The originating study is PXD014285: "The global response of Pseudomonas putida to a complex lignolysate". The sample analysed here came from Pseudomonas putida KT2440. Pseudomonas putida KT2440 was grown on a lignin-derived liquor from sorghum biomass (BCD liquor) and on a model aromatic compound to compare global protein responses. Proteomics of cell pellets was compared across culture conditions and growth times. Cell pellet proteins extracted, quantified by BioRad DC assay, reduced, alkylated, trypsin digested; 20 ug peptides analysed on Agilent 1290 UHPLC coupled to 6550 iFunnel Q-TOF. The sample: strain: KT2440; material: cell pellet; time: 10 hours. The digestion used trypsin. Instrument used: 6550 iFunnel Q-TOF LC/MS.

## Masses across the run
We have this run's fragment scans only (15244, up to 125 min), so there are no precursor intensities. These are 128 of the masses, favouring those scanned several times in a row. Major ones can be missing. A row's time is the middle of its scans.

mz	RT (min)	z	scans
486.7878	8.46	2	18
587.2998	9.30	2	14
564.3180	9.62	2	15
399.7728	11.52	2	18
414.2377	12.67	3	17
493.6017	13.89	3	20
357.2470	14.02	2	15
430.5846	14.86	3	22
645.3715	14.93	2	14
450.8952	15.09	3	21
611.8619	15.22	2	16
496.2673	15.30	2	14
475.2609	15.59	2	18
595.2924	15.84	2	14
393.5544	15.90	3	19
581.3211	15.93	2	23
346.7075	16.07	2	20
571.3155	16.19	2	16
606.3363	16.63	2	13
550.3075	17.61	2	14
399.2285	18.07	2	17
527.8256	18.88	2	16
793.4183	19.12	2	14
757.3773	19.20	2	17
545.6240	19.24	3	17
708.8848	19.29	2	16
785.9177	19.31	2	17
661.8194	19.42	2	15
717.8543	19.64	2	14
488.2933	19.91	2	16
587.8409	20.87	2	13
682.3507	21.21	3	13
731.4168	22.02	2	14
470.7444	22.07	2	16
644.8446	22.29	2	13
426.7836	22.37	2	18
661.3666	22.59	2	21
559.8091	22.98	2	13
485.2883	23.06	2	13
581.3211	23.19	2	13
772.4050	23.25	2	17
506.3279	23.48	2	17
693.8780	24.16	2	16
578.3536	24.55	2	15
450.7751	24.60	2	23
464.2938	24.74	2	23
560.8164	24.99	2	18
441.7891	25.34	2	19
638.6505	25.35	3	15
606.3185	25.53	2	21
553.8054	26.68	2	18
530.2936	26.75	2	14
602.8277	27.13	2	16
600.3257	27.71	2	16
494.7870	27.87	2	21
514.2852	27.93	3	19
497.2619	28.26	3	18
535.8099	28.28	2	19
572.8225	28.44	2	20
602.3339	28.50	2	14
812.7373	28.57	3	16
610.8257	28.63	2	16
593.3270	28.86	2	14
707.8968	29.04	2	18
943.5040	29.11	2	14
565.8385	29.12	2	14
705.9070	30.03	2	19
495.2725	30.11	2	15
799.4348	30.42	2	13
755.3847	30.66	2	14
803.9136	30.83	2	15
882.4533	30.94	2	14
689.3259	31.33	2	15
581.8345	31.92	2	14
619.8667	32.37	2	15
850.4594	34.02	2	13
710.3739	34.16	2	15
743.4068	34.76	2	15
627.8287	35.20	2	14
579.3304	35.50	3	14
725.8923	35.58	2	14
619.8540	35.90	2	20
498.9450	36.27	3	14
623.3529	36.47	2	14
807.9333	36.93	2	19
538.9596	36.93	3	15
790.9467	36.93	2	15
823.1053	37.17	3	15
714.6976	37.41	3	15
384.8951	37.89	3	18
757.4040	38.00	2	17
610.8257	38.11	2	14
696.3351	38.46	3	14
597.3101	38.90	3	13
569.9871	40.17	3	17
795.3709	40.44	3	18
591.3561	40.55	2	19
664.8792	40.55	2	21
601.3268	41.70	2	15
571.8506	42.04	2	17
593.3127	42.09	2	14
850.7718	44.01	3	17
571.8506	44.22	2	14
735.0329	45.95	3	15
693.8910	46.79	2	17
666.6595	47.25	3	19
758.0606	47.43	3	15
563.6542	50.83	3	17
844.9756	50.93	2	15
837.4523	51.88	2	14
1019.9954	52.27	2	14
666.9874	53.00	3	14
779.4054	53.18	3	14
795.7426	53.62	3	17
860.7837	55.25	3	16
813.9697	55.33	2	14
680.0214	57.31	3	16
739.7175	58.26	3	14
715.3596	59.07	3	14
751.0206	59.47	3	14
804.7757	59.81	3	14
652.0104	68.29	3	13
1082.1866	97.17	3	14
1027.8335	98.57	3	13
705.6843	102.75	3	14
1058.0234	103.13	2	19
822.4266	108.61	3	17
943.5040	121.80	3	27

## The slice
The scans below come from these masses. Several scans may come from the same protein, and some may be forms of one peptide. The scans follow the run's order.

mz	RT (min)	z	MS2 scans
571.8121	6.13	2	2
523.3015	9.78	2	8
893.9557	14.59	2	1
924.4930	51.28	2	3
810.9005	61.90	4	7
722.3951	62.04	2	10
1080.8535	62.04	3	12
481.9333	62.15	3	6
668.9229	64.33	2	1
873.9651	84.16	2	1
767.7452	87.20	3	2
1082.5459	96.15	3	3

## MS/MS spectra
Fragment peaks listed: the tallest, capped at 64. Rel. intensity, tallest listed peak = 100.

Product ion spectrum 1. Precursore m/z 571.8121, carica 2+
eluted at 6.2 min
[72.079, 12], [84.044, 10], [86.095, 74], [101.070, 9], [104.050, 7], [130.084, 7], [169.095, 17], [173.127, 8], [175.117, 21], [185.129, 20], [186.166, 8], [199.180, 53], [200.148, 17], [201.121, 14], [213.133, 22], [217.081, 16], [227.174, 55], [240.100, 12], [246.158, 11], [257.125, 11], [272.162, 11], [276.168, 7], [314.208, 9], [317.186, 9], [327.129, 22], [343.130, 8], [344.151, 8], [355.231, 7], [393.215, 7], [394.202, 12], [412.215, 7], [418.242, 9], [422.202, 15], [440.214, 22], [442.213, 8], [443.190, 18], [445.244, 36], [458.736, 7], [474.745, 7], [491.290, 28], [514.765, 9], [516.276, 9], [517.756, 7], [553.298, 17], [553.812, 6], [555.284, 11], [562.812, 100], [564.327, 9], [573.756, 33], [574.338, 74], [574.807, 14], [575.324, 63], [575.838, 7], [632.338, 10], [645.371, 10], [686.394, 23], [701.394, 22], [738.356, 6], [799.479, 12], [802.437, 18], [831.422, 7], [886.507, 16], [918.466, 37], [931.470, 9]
Call: QQSLLQGAAAR
P(correct): 99%
Matched peaks: p-H2O^2 562.812, Imm-L/I 86.095, y5 445.244, y7 686.394, b4-NH3 440.214, b3-NH3 327.129, y1 175.117, b5-NH3 553.298, y9 886.507, b2-NH3 240.100, y8 799.479, b2 257.125, y2 246.158, Imm-Q-NH3 84.044, a1 101.070, internal-SLL 314.208, b3 344.151, internal-LLQ 355.231

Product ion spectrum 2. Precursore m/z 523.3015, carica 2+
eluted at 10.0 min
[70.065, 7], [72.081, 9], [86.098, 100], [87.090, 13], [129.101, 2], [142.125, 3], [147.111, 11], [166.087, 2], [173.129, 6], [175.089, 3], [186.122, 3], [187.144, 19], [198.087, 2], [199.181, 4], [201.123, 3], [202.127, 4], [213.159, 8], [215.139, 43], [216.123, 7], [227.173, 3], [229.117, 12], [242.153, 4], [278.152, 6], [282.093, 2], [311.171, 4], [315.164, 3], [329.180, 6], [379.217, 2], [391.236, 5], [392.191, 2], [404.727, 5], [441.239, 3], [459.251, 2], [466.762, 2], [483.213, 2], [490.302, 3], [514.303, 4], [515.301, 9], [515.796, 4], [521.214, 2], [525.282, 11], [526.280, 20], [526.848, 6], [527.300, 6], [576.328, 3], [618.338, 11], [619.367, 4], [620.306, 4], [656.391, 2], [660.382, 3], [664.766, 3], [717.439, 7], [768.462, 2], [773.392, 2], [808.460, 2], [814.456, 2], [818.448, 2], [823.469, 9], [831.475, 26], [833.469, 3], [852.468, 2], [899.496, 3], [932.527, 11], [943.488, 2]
Call: ITNVQVIMK
P(correct): 99%
Matched peaks: Imm-L/I 86.098, b2 215.139, y7 831.475, a2 187.144, y1 147.111, y8 932.527, Imm-V 72.081, internal-VI 213.159, y6 717.439, y2 278.152, b3 329.180, y3 391.236, b3-H2O 311.171, p-H2O^2 514.303, b8 899.496, y4 490.302, internal-TNV 315.164, y8^2 466.762, y1-H2O 129.101, b7 768.462, y7-NH3 814.456

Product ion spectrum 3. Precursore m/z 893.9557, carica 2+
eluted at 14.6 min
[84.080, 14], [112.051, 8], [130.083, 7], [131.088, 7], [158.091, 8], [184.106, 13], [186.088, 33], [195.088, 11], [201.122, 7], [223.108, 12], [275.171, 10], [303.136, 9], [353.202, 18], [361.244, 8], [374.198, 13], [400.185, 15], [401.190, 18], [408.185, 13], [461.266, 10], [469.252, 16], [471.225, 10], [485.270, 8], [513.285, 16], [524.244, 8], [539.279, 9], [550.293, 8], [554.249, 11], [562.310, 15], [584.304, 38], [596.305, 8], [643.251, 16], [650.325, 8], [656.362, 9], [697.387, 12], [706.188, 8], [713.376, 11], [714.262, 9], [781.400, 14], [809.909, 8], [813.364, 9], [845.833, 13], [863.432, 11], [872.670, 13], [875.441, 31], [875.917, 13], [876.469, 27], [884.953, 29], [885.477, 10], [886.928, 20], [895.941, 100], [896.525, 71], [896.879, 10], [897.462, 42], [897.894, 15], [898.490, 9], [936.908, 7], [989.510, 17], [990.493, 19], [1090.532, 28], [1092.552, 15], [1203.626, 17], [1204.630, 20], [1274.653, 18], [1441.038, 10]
Call: ANVDLALTNPETSSVQK
P(correct): 99%
Matched peaks: b6 584.304, b2 186.088, y8 875.441, p-H2O^2 884.953, y10 1090.532, y11 isotope 1204.630, y12 1274.653, y11 1203.626, b4 400.185, b8-NH3 781.400, Imm-K-NH3 84.080, b7 697.387, y4 461.266, y2 275.171, a2 158.091

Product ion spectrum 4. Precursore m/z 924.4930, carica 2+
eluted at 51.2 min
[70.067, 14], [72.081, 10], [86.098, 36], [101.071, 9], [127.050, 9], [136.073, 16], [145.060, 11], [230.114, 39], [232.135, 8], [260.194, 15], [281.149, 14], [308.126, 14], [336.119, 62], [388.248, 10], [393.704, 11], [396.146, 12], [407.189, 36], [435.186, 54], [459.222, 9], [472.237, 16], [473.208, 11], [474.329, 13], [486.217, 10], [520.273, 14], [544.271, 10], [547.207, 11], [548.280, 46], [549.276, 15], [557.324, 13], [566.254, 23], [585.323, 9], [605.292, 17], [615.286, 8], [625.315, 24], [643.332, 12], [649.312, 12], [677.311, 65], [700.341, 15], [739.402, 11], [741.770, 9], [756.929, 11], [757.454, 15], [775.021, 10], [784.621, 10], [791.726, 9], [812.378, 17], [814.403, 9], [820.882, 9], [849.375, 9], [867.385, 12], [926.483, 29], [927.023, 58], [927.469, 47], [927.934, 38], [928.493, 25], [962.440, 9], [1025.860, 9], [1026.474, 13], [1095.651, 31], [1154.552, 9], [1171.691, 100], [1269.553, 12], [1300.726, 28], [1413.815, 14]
Call: not identified

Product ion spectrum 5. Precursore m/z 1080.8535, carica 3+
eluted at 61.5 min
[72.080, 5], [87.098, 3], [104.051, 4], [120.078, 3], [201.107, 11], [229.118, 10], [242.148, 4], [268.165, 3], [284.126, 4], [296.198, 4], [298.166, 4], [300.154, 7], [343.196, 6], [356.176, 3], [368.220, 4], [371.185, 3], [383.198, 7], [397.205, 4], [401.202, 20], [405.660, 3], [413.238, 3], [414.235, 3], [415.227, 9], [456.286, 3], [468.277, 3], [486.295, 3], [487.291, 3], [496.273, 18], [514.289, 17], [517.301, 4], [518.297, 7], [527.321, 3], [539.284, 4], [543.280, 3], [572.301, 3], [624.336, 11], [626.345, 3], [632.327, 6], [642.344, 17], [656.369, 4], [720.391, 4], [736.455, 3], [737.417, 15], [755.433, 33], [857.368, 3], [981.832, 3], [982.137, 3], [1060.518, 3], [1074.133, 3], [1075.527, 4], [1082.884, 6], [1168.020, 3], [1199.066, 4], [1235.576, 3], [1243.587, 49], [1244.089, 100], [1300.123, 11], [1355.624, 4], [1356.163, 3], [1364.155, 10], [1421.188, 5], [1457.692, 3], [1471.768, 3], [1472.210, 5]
Call: VEATLQIPGGEVVANAEHEDMYAAIDALADK
P(correct): 90%
Matched peaks: y24^2 isotope 1244.089, y24^2 1243.587, b7 755.433, b4 401.202, b5-H2O 496.273, b5 514.289, b6 642.344, b7-H2O 737.417, y25^2 1300.123, b6-H2O 624.336, b2 229.118, y26^2 1364.155, b4-H2O 383.198, b3 300.154, internal-TLQ 343.196, y6 632.327, Imm-V 72.080, y5 517.301, internal-PGGEVV 539.284, Imm-M 104.051, internal-IPG 268.165, internal-ATLQ 414.235, internal-IDAL 413.238, internal-TLQI 456.286, a5 486.295

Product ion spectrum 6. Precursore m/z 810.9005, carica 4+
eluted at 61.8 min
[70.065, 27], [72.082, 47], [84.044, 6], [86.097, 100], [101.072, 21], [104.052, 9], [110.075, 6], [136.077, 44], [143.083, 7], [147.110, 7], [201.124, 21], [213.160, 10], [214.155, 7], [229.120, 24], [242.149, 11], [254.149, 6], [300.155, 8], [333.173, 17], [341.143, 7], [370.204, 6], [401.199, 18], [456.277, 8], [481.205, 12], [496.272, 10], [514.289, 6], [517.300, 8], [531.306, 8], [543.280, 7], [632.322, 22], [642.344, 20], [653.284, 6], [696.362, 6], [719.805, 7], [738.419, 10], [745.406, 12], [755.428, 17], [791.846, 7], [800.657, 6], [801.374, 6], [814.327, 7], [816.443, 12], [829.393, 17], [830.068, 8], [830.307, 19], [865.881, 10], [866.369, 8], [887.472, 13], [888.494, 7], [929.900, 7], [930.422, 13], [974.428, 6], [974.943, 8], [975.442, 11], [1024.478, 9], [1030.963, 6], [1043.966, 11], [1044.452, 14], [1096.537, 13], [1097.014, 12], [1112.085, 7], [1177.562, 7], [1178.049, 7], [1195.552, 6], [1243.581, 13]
The same neutral mass as scan 5, at another charge and at about the same time. Recurring here: that scan's b3, b4, b5, b6, b7, y5, y6 and y24^2.
Call: VEATLQIPGGEVVANAEHEDMYAAIDALADK
P(correct): 90%
Matched peaks: Imm-L/I 86.097, Imm-V 72.082, Imm-Y 136.077, Imm-P 70.065, b2 229.120, y6 632.322, a2 201.124, Imm-Q 101.072, b6 642.344, b4 401.199, b7 755.428, y24^3 829.393, y3 333.173, y17-NH3^2 930.422, y24^2 1243.581, y9 887.472, y7 745.406, y8 816.443, internal-LQ 242.149, b5-H2O 496.272, Imm-M 104.052, b3 300.155, internal-TLQI 456.277, y5 517.300, y17-H2O^2 929.900, y1 147.110, internal-LQ-CO 214.155, b22^2 1177.562, internal-PGGE 341.143, Imm-E-H2O 84.044, y18^2 974.428, b5 514.289

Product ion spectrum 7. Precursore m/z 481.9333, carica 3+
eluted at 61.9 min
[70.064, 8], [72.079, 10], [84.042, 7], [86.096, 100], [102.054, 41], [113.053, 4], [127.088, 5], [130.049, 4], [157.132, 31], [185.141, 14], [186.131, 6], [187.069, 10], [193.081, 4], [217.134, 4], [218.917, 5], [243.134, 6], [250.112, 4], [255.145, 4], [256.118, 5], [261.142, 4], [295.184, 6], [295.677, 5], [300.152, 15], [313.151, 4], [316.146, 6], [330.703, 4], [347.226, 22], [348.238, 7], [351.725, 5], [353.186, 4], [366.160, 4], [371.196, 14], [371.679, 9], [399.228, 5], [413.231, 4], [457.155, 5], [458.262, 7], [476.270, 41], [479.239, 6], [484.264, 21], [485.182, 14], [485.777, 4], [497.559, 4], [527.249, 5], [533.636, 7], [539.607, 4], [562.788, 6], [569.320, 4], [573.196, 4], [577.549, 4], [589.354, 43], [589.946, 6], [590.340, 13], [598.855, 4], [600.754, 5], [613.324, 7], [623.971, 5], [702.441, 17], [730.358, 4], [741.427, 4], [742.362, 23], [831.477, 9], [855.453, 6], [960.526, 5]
Call: AIGELEELLESLK
P(correct): 99%
Matched peaks: Imm-L/I 86.096, y5 589.354, Imm-E 102.054, y4 476.270, a2 157.132, b7 742.362, y3 347.226, y6 702.441, b4 371.196, y7 831.477, y4-H2O 458.262, b6 613.324, b8 855.453, internal-EL 243.134, y5^2 295.184, y6^2 351.725, y8 960.526, b4-H2O 353.186

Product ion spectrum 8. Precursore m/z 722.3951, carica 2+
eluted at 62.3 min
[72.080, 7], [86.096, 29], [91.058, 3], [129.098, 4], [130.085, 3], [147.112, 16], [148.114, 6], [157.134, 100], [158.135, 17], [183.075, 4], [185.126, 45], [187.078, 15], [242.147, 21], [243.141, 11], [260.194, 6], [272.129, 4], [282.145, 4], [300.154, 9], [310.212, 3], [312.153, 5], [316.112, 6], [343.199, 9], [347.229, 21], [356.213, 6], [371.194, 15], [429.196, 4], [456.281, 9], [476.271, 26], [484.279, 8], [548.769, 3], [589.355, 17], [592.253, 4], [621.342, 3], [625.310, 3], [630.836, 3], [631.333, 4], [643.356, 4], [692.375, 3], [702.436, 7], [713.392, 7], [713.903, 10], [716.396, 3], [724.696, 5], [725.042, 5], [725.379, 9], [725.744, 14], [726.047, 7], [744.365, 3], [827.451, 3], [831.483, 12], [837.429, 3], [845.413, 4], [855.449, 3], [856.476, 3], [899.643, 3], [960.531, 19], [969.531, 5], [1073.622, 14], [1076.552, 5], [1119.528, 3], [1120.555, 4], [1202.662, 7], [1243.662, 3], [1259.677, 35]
The same neutral mass as scan 7, at another charge and at about the same time. The peaks in common include scan 7's b4, b8, y3, y4, y5, y6, y7 and y8.
Call: AIGELEELLESLK
P(correct): 99%
Matched peaks: a2 157.134, b2 185.126, y11 1259.677, Imm-L/I 86.096, y4 476.271, b3 242.147, y3 347.229, y8 960.531, y5 589.355, y1 147.112, b4 371.194, y9 1073.622, y7 831.483, a4 343.199, a5 456.281, internal-IGE 300.154, b5 484.279, y6 702.436, p-H2O^2 713.392, y10 1202.662, y2 260.194, internal-IGE-H2O 282.145, internal-GELE 429.196, b8-H2O 837.429, y11-H2O^2 621.342, b8 855.449, a8 827.451, y1-NH3 130.085

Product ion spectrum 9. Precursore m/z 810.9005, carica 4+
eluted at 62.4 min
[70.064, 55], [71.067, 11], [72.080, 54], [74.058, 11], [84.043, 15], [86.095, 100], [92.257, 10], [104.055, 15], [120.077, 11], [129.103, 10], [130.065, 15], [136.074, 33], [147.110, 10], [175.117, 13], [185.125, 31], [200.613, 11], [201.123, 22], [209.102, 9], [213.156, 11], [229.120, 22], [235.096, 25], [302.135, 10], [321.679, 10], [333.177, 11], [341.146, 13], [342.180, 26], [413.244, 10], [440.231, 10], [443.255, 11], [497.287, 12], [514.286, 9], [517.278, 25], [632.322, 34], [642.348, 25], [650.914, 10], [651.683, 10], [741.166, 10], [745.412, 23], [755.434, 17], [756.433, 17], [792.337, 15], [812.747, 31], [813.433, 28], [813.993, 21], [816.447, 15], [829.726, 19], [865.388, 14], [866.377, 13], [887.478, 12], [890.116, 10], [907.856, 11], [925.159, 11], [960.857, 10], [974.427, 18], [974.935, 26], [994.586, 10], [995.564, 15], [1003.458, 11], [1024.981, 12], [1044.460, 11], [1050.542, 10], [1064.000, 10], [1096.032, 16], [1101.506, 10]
Same precursor as scan 6. The peaks in common include scan 6's b7, y1, y3, y6, y7, y8, y9 and y18^2.
Call: VEATLQIPGGEVVANAEHEDMYAAIDALADK
P(correct): 85%
Matched peaks: Imm-L/I 86.095, Imm-P 70.064, Imm-V 72.080, y6 632.322, Imm-Y 136.074, y18^2 isotope 974.935, b6 642.348, y7 745.412, b2 229.120, a2 201.123, y18^2 974.427, b7 755.434, b21^2 1096.032, Imm-M 104.055, y8 816.447, Imm-E-H2O 84.043, internal-PGGE 341.146, y9 887.478, y3 333.177, Imm-P isotope 71.067, y1 147.110, y10 1050.542, internal-EAT 302.135, y1-H2O 129.103, b5 514.286

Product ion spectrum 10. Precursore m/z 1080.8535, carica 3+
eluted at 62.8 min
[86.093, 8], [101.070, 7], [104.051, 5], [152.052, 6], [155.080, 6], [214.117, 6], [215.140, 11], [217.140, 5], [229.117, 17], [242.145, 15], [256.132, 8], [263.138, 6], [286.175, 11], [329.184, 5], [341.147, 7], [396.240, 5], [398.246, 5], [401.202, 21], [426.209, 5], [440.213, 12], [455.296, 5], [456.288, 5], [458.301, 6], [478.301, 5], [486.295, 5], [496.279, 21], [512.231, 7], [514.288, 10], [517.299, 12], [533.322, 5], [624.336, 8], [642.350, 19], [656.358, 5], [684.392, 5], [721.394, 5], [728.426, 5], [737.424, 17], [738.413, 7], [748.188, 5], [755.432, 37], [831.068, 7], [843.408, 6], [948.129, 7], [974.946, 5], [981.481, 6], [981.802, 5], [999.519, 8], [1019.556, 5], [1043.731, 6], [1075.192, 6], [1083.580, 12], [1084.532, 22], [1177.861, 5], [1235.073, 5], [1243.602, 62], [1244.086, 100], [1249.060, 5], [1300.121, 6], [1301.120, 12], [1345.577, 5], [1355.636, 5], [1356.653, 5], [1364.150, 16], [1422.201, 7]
The same precursor as scan 5. The peaks in common include that scan's b2, b4, b5, b6, b7, y5, y25^2 and y26^2.
Call: VEATLQIPGGEVVANAEHEDMYAAIDALADK
P(correct): 60%
Matched peaks: b7 755.432, b5-H2O 496.279, b4 401.202, b6 642.350, b2 229.117, b7-H2O 737.424, y26^2 1364.150, internal-PGGEV 440.213, y5 517.299, internal-ATL 286.175, b5 514.288, b6-H2O 624.336, Imm-Q 101.070, b7-NH3 738.413, internal-PGGE 341.147, y25^2 1300.121, p-NH3^3 1075.192, y26-NH3^2 1355.636, y24-NH3^2 1235.073, a5 486.295, Imm-M 104.051

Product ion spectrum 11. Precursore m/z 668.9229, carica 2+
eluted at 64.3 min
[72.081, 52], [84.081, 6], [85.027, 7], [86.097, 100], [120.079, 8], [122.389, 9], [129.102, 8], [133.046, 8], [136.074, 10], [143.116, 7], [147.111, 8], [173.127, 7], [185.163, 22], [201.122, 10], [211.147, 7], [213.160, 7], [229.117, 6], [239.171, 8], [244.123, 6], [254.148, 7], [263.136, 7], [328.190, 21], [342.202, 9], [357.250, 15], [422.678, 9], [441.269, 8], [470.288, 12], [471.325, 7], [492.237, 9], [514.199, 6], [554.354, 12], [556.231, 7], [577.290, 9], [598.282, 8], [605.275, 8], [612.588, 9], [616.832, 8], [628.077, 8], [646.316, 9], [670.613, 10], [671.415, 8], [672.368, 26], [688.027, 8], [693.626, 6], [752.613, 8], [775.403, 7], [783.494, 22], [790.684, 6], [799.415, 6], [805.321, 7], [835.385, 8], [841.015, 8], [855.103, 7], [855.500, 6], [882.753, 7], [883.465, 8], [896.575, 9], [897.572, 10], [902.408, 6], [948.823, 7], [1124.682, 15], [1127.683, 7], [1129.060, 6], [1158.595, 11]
Call: VLDLLLAELPLK
P(correct): 99%
Matched peaks: Imm-L/I 86.097, Imm-V 72.081, a2 185.163, y7 783.494, b3 328.190, y10 1124.682, y3 357.250, b5 554.354, y8 isotope 897.572, internal-LD-CO 201.122, internal-LDL 342.202, y8 896.575, b4 441.269, y1 147.111, y1-H2O 129.102, b2 213.160, internal-LD 229.117, Imm-K-NH3 84.081

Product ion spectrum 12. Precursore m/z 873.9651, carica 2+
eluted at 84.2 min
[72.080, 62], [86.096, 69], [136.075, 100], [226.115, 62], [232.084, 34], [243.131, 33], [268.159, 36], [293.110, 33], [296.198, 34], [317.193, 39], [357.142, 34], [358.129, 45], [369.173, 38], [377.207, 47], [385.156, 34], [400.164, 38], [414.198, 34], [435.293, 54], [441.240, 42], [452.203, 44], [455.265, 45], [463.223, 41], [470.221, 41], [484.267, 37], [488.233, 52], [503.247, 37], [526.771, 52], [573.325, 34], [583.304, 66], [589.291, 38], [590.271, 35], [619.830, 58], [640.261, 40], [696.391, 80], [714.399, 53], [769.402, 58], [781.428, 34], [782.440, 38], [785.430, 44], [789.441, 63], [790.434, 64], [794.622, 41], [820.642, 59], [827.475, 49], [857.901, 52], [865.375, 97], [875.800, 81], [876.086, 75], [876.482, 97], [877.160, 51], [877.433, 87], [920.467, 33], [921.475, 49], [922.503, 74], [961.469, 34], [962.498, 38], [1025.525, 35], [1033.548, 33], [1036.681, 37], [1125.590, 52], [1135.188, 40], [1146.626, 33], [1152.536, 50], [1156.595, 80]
Call: SASELLLLMGELLTEK
P(correct): 90%
Matched peaks: b7-H2O 696.391, Imm-L/I 86.096, b6-H2O 583.304, y7 789.441, b7 714.399, b5 488.233, b8 827.475, y3 377.207, b5-H2O 470.221, b4-H2O 357.142, y8 920.467, y10 1146.626, y9 1033.548

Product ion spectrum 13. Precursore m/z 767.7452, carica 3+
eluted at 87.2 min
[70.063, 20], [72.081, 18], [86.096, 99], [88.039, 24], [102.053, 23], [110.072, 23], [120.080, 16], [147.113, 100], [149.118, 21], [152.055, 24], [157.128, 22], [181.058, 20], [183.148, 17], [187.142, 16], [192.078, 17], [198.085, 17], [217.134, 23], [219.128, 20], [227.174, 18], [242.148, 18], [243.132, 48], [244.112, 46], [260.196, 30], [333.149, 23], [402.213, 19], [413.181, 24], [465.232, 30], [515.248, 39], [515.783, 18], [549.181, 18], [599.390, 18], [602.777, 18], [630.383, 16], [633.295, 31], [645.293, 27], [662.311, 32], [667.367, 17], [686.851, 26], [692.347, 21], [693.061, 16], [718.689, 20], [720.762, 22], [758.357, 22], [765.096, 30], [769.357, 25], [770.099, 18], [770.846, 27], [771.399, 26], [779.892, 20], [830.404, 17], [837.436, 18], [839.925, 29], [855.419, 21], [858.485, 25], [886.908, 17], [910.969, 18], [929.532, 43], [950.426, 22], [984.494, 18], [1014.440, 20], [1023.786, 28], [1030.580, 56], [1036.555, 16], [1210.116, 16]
Call: LESANFPALSQLTADLLQELK
P(correct): 99%
Matched peaks: y1 147.113, Imm-L/I 86.096, y9 1030.580, b2 243.132, y8 929.532, b5 515.248, b6 662.311, y2 260.196, b6-NH3 645.293, y7 858.485, Imm-D 88.039, Imm-E 102.053, Imm-P 70.063, y9^2 515.783, b8 830.404, Imm-F 120.080, y5 630.383

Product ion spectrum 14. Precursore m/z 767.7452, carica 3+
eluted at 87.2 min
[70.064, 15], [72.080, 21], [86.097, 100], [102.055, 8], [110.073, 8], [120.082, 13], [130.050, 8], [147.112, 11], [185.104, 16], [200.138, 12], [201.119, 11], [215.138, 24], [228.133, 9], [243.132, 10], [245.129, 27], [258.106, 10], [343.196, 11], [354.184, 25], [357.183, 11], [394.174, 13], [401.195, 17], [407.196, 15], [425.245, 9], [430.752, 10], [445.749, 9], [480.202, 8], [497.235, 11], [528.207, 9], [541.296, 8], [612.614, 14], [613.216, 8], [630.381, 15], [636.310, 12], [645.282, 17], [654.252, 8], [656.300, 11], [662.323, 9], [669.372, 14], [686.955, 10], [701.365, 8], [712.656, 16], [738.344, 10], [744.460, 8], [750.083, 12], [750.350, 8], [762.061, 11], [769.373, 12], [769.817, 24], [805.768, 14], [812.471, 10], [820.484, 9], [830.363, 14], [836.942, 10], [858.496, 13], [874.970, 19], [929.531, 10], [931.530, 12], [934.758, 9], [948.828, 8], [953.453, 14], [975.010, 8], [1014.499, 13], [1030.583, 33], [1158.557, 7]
The same precursor as scan 13 and at about the same time. The peaks in common include that scan's b2, b6, y1, y5, y7, y8 and y9.
Call: LESANFPALSQLTADLLQELK
P(correct): 90%
Matched peaks: Imm-L/I 86.097, y9 1030.583, a2 215.138, b6-NH3 645.282, b4 401.195, y5 630.381, Imm-P 70.064, Imm-F 120.082, y7 858.496, p-NH3^3 762.061, b5-H2O 497.235, internal-QLT 343.196, y1 147.112, b2 243.132, y8 929.531, b6 662.323, Imm-E 102.055, b11 1158.557

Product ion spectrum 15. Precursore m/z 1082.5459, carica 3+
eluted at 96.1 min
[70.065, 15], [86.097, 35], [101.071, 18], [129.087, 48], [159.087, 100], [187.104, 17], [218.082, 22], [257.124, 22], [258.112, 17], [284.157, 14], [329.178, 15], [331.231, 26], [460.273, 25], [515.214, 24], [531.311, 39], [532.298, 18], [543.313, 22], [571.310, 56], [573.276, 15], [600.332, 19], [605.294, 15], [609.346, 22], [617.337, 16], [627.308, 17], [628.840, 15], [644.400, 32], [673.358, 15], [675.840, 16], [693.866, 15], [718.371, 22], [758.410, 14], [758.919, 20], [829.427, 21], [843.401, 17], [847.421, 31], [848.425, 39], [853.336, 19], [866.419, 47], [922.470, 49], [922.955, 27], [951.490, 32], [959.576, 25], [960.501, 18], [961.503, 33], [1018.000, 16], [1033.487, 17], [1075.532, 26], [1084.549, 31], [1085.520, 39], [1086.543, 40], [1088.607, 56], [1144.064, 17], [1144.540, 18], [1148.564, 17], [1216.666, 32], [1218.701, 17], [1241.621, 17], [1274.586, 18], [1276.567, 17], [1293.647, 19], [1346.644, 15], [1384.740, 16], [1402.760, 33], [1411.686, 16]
Call: AGISELFELDAAEQQQLWQETTLLAEALK
P(correct): 99%
Matched peaks: b6 571.310, y10 1088.607, y5 531.311, Imm-L/I 86.097, y12 1402.760, y11 1216.666, y6 644.400, b8 847.421, b10 1075.532, y3 331.231, y4 460.273, y9 959.576, b7 718.371, a6 543.313, y13^2 isotope 758.919, y11-NH3^2 600.332, b9 960.501, a2 101.071, y12-H2O 1384.740, b4 329.178, b13 1346.644, y13^2 758.410

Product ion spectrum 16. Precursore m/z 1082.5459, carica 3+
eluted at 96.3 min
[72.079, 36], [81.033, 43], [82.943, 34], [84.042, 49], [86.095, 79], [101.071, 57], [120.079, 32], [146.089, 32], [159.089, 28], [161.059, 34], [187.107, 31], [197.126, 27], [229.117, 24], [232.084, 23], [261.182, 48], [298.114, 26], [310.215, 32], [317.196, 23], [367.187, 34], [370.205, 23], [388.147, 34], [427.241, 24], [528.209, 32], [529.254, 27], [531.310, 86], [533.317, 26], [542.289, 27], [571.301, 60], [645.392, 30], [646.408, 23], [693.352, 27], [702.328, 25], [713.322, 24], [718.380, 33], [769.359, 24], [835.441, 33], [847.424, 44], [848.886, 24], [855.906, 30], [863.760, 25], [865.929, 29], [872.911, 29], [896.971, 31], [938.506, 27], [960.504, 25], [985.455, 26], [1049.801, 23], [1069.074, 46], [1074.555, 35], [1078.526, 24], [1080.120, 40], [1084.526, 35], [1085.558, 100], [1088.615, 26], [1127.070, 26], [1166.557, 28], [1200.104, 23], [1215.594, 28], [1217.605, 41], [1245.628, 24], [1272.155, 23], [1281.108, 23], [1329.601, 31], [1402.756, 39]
The same precursor as scan 15 and at about the same time. Recurring here: scan 15's b6, b7, b8, b9, y5, y10 and y12.
Call: AGISELFELDAAEQQQLWQETTLLAEALK
P(correct): 90%
Matched peaks: y5 531.310, Imm-L/I 86.095, b6 571.301, a2 101.071, b8 847.424, b12 1217.605, y12 1402.756, b7 718.380, Imm-F 120.079, Imm-W 159.089, y10 1088.615, b9 960.504, internal-QQL 370.205, y21^2 1200.104

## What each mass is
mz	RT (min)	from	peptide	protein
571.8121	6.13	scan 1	QQSLLQGAAAR	hpf
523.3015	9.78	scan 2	ITNVQVIMK	hpf
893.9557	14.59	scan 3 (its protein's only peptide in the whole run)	ANVDLALTNPETSSVQK	acsA1 (rests on one peptide)
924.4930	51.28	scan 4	unknown	-
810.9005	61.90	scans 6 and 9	VEATLQIPGGEVVANAEHEDMYAAIDALADK	hpf
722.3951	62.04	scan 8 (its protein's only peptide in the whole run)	AIGELEELLESLK	algP (rests on one peptide)
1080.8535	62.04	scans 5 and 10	VEATLQIPGGEVVANAEHEDMYAAIDALADK	hpf
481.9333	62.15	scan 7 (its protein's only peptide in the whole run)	AIGELEELLESLK	algP (rests on one peptide)
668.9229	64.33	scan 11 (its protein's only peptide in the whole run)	VLDLLLAELPLK	rsmI (rests on one peptide)
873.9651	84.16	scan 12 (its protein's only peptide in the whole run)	SASELLLLMGELLTEK	cmaX (rests on one peptide)
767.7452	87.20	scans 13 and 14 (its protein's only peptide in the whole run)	LESANFPALSQLTADLLQELK	DUF541 domain-containing protein (Q88PG4) (rests on one peptide)
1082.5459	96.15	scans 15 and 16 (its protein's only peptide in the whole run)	AGISELFELDAAEQQQLWQETTLLAEALK	HIT domain-containing protein (Q88NK0) (rests on one peptide)

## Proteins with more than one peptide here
- Scans 1, 2, 5, 6 and 9: 3 peptides of Ribosome hibernation promoting factor (hpf, P0A147). These scans cover residues 34-42, 50-80 and 92-102 of its 102 residues. Scan 10 may belong here too.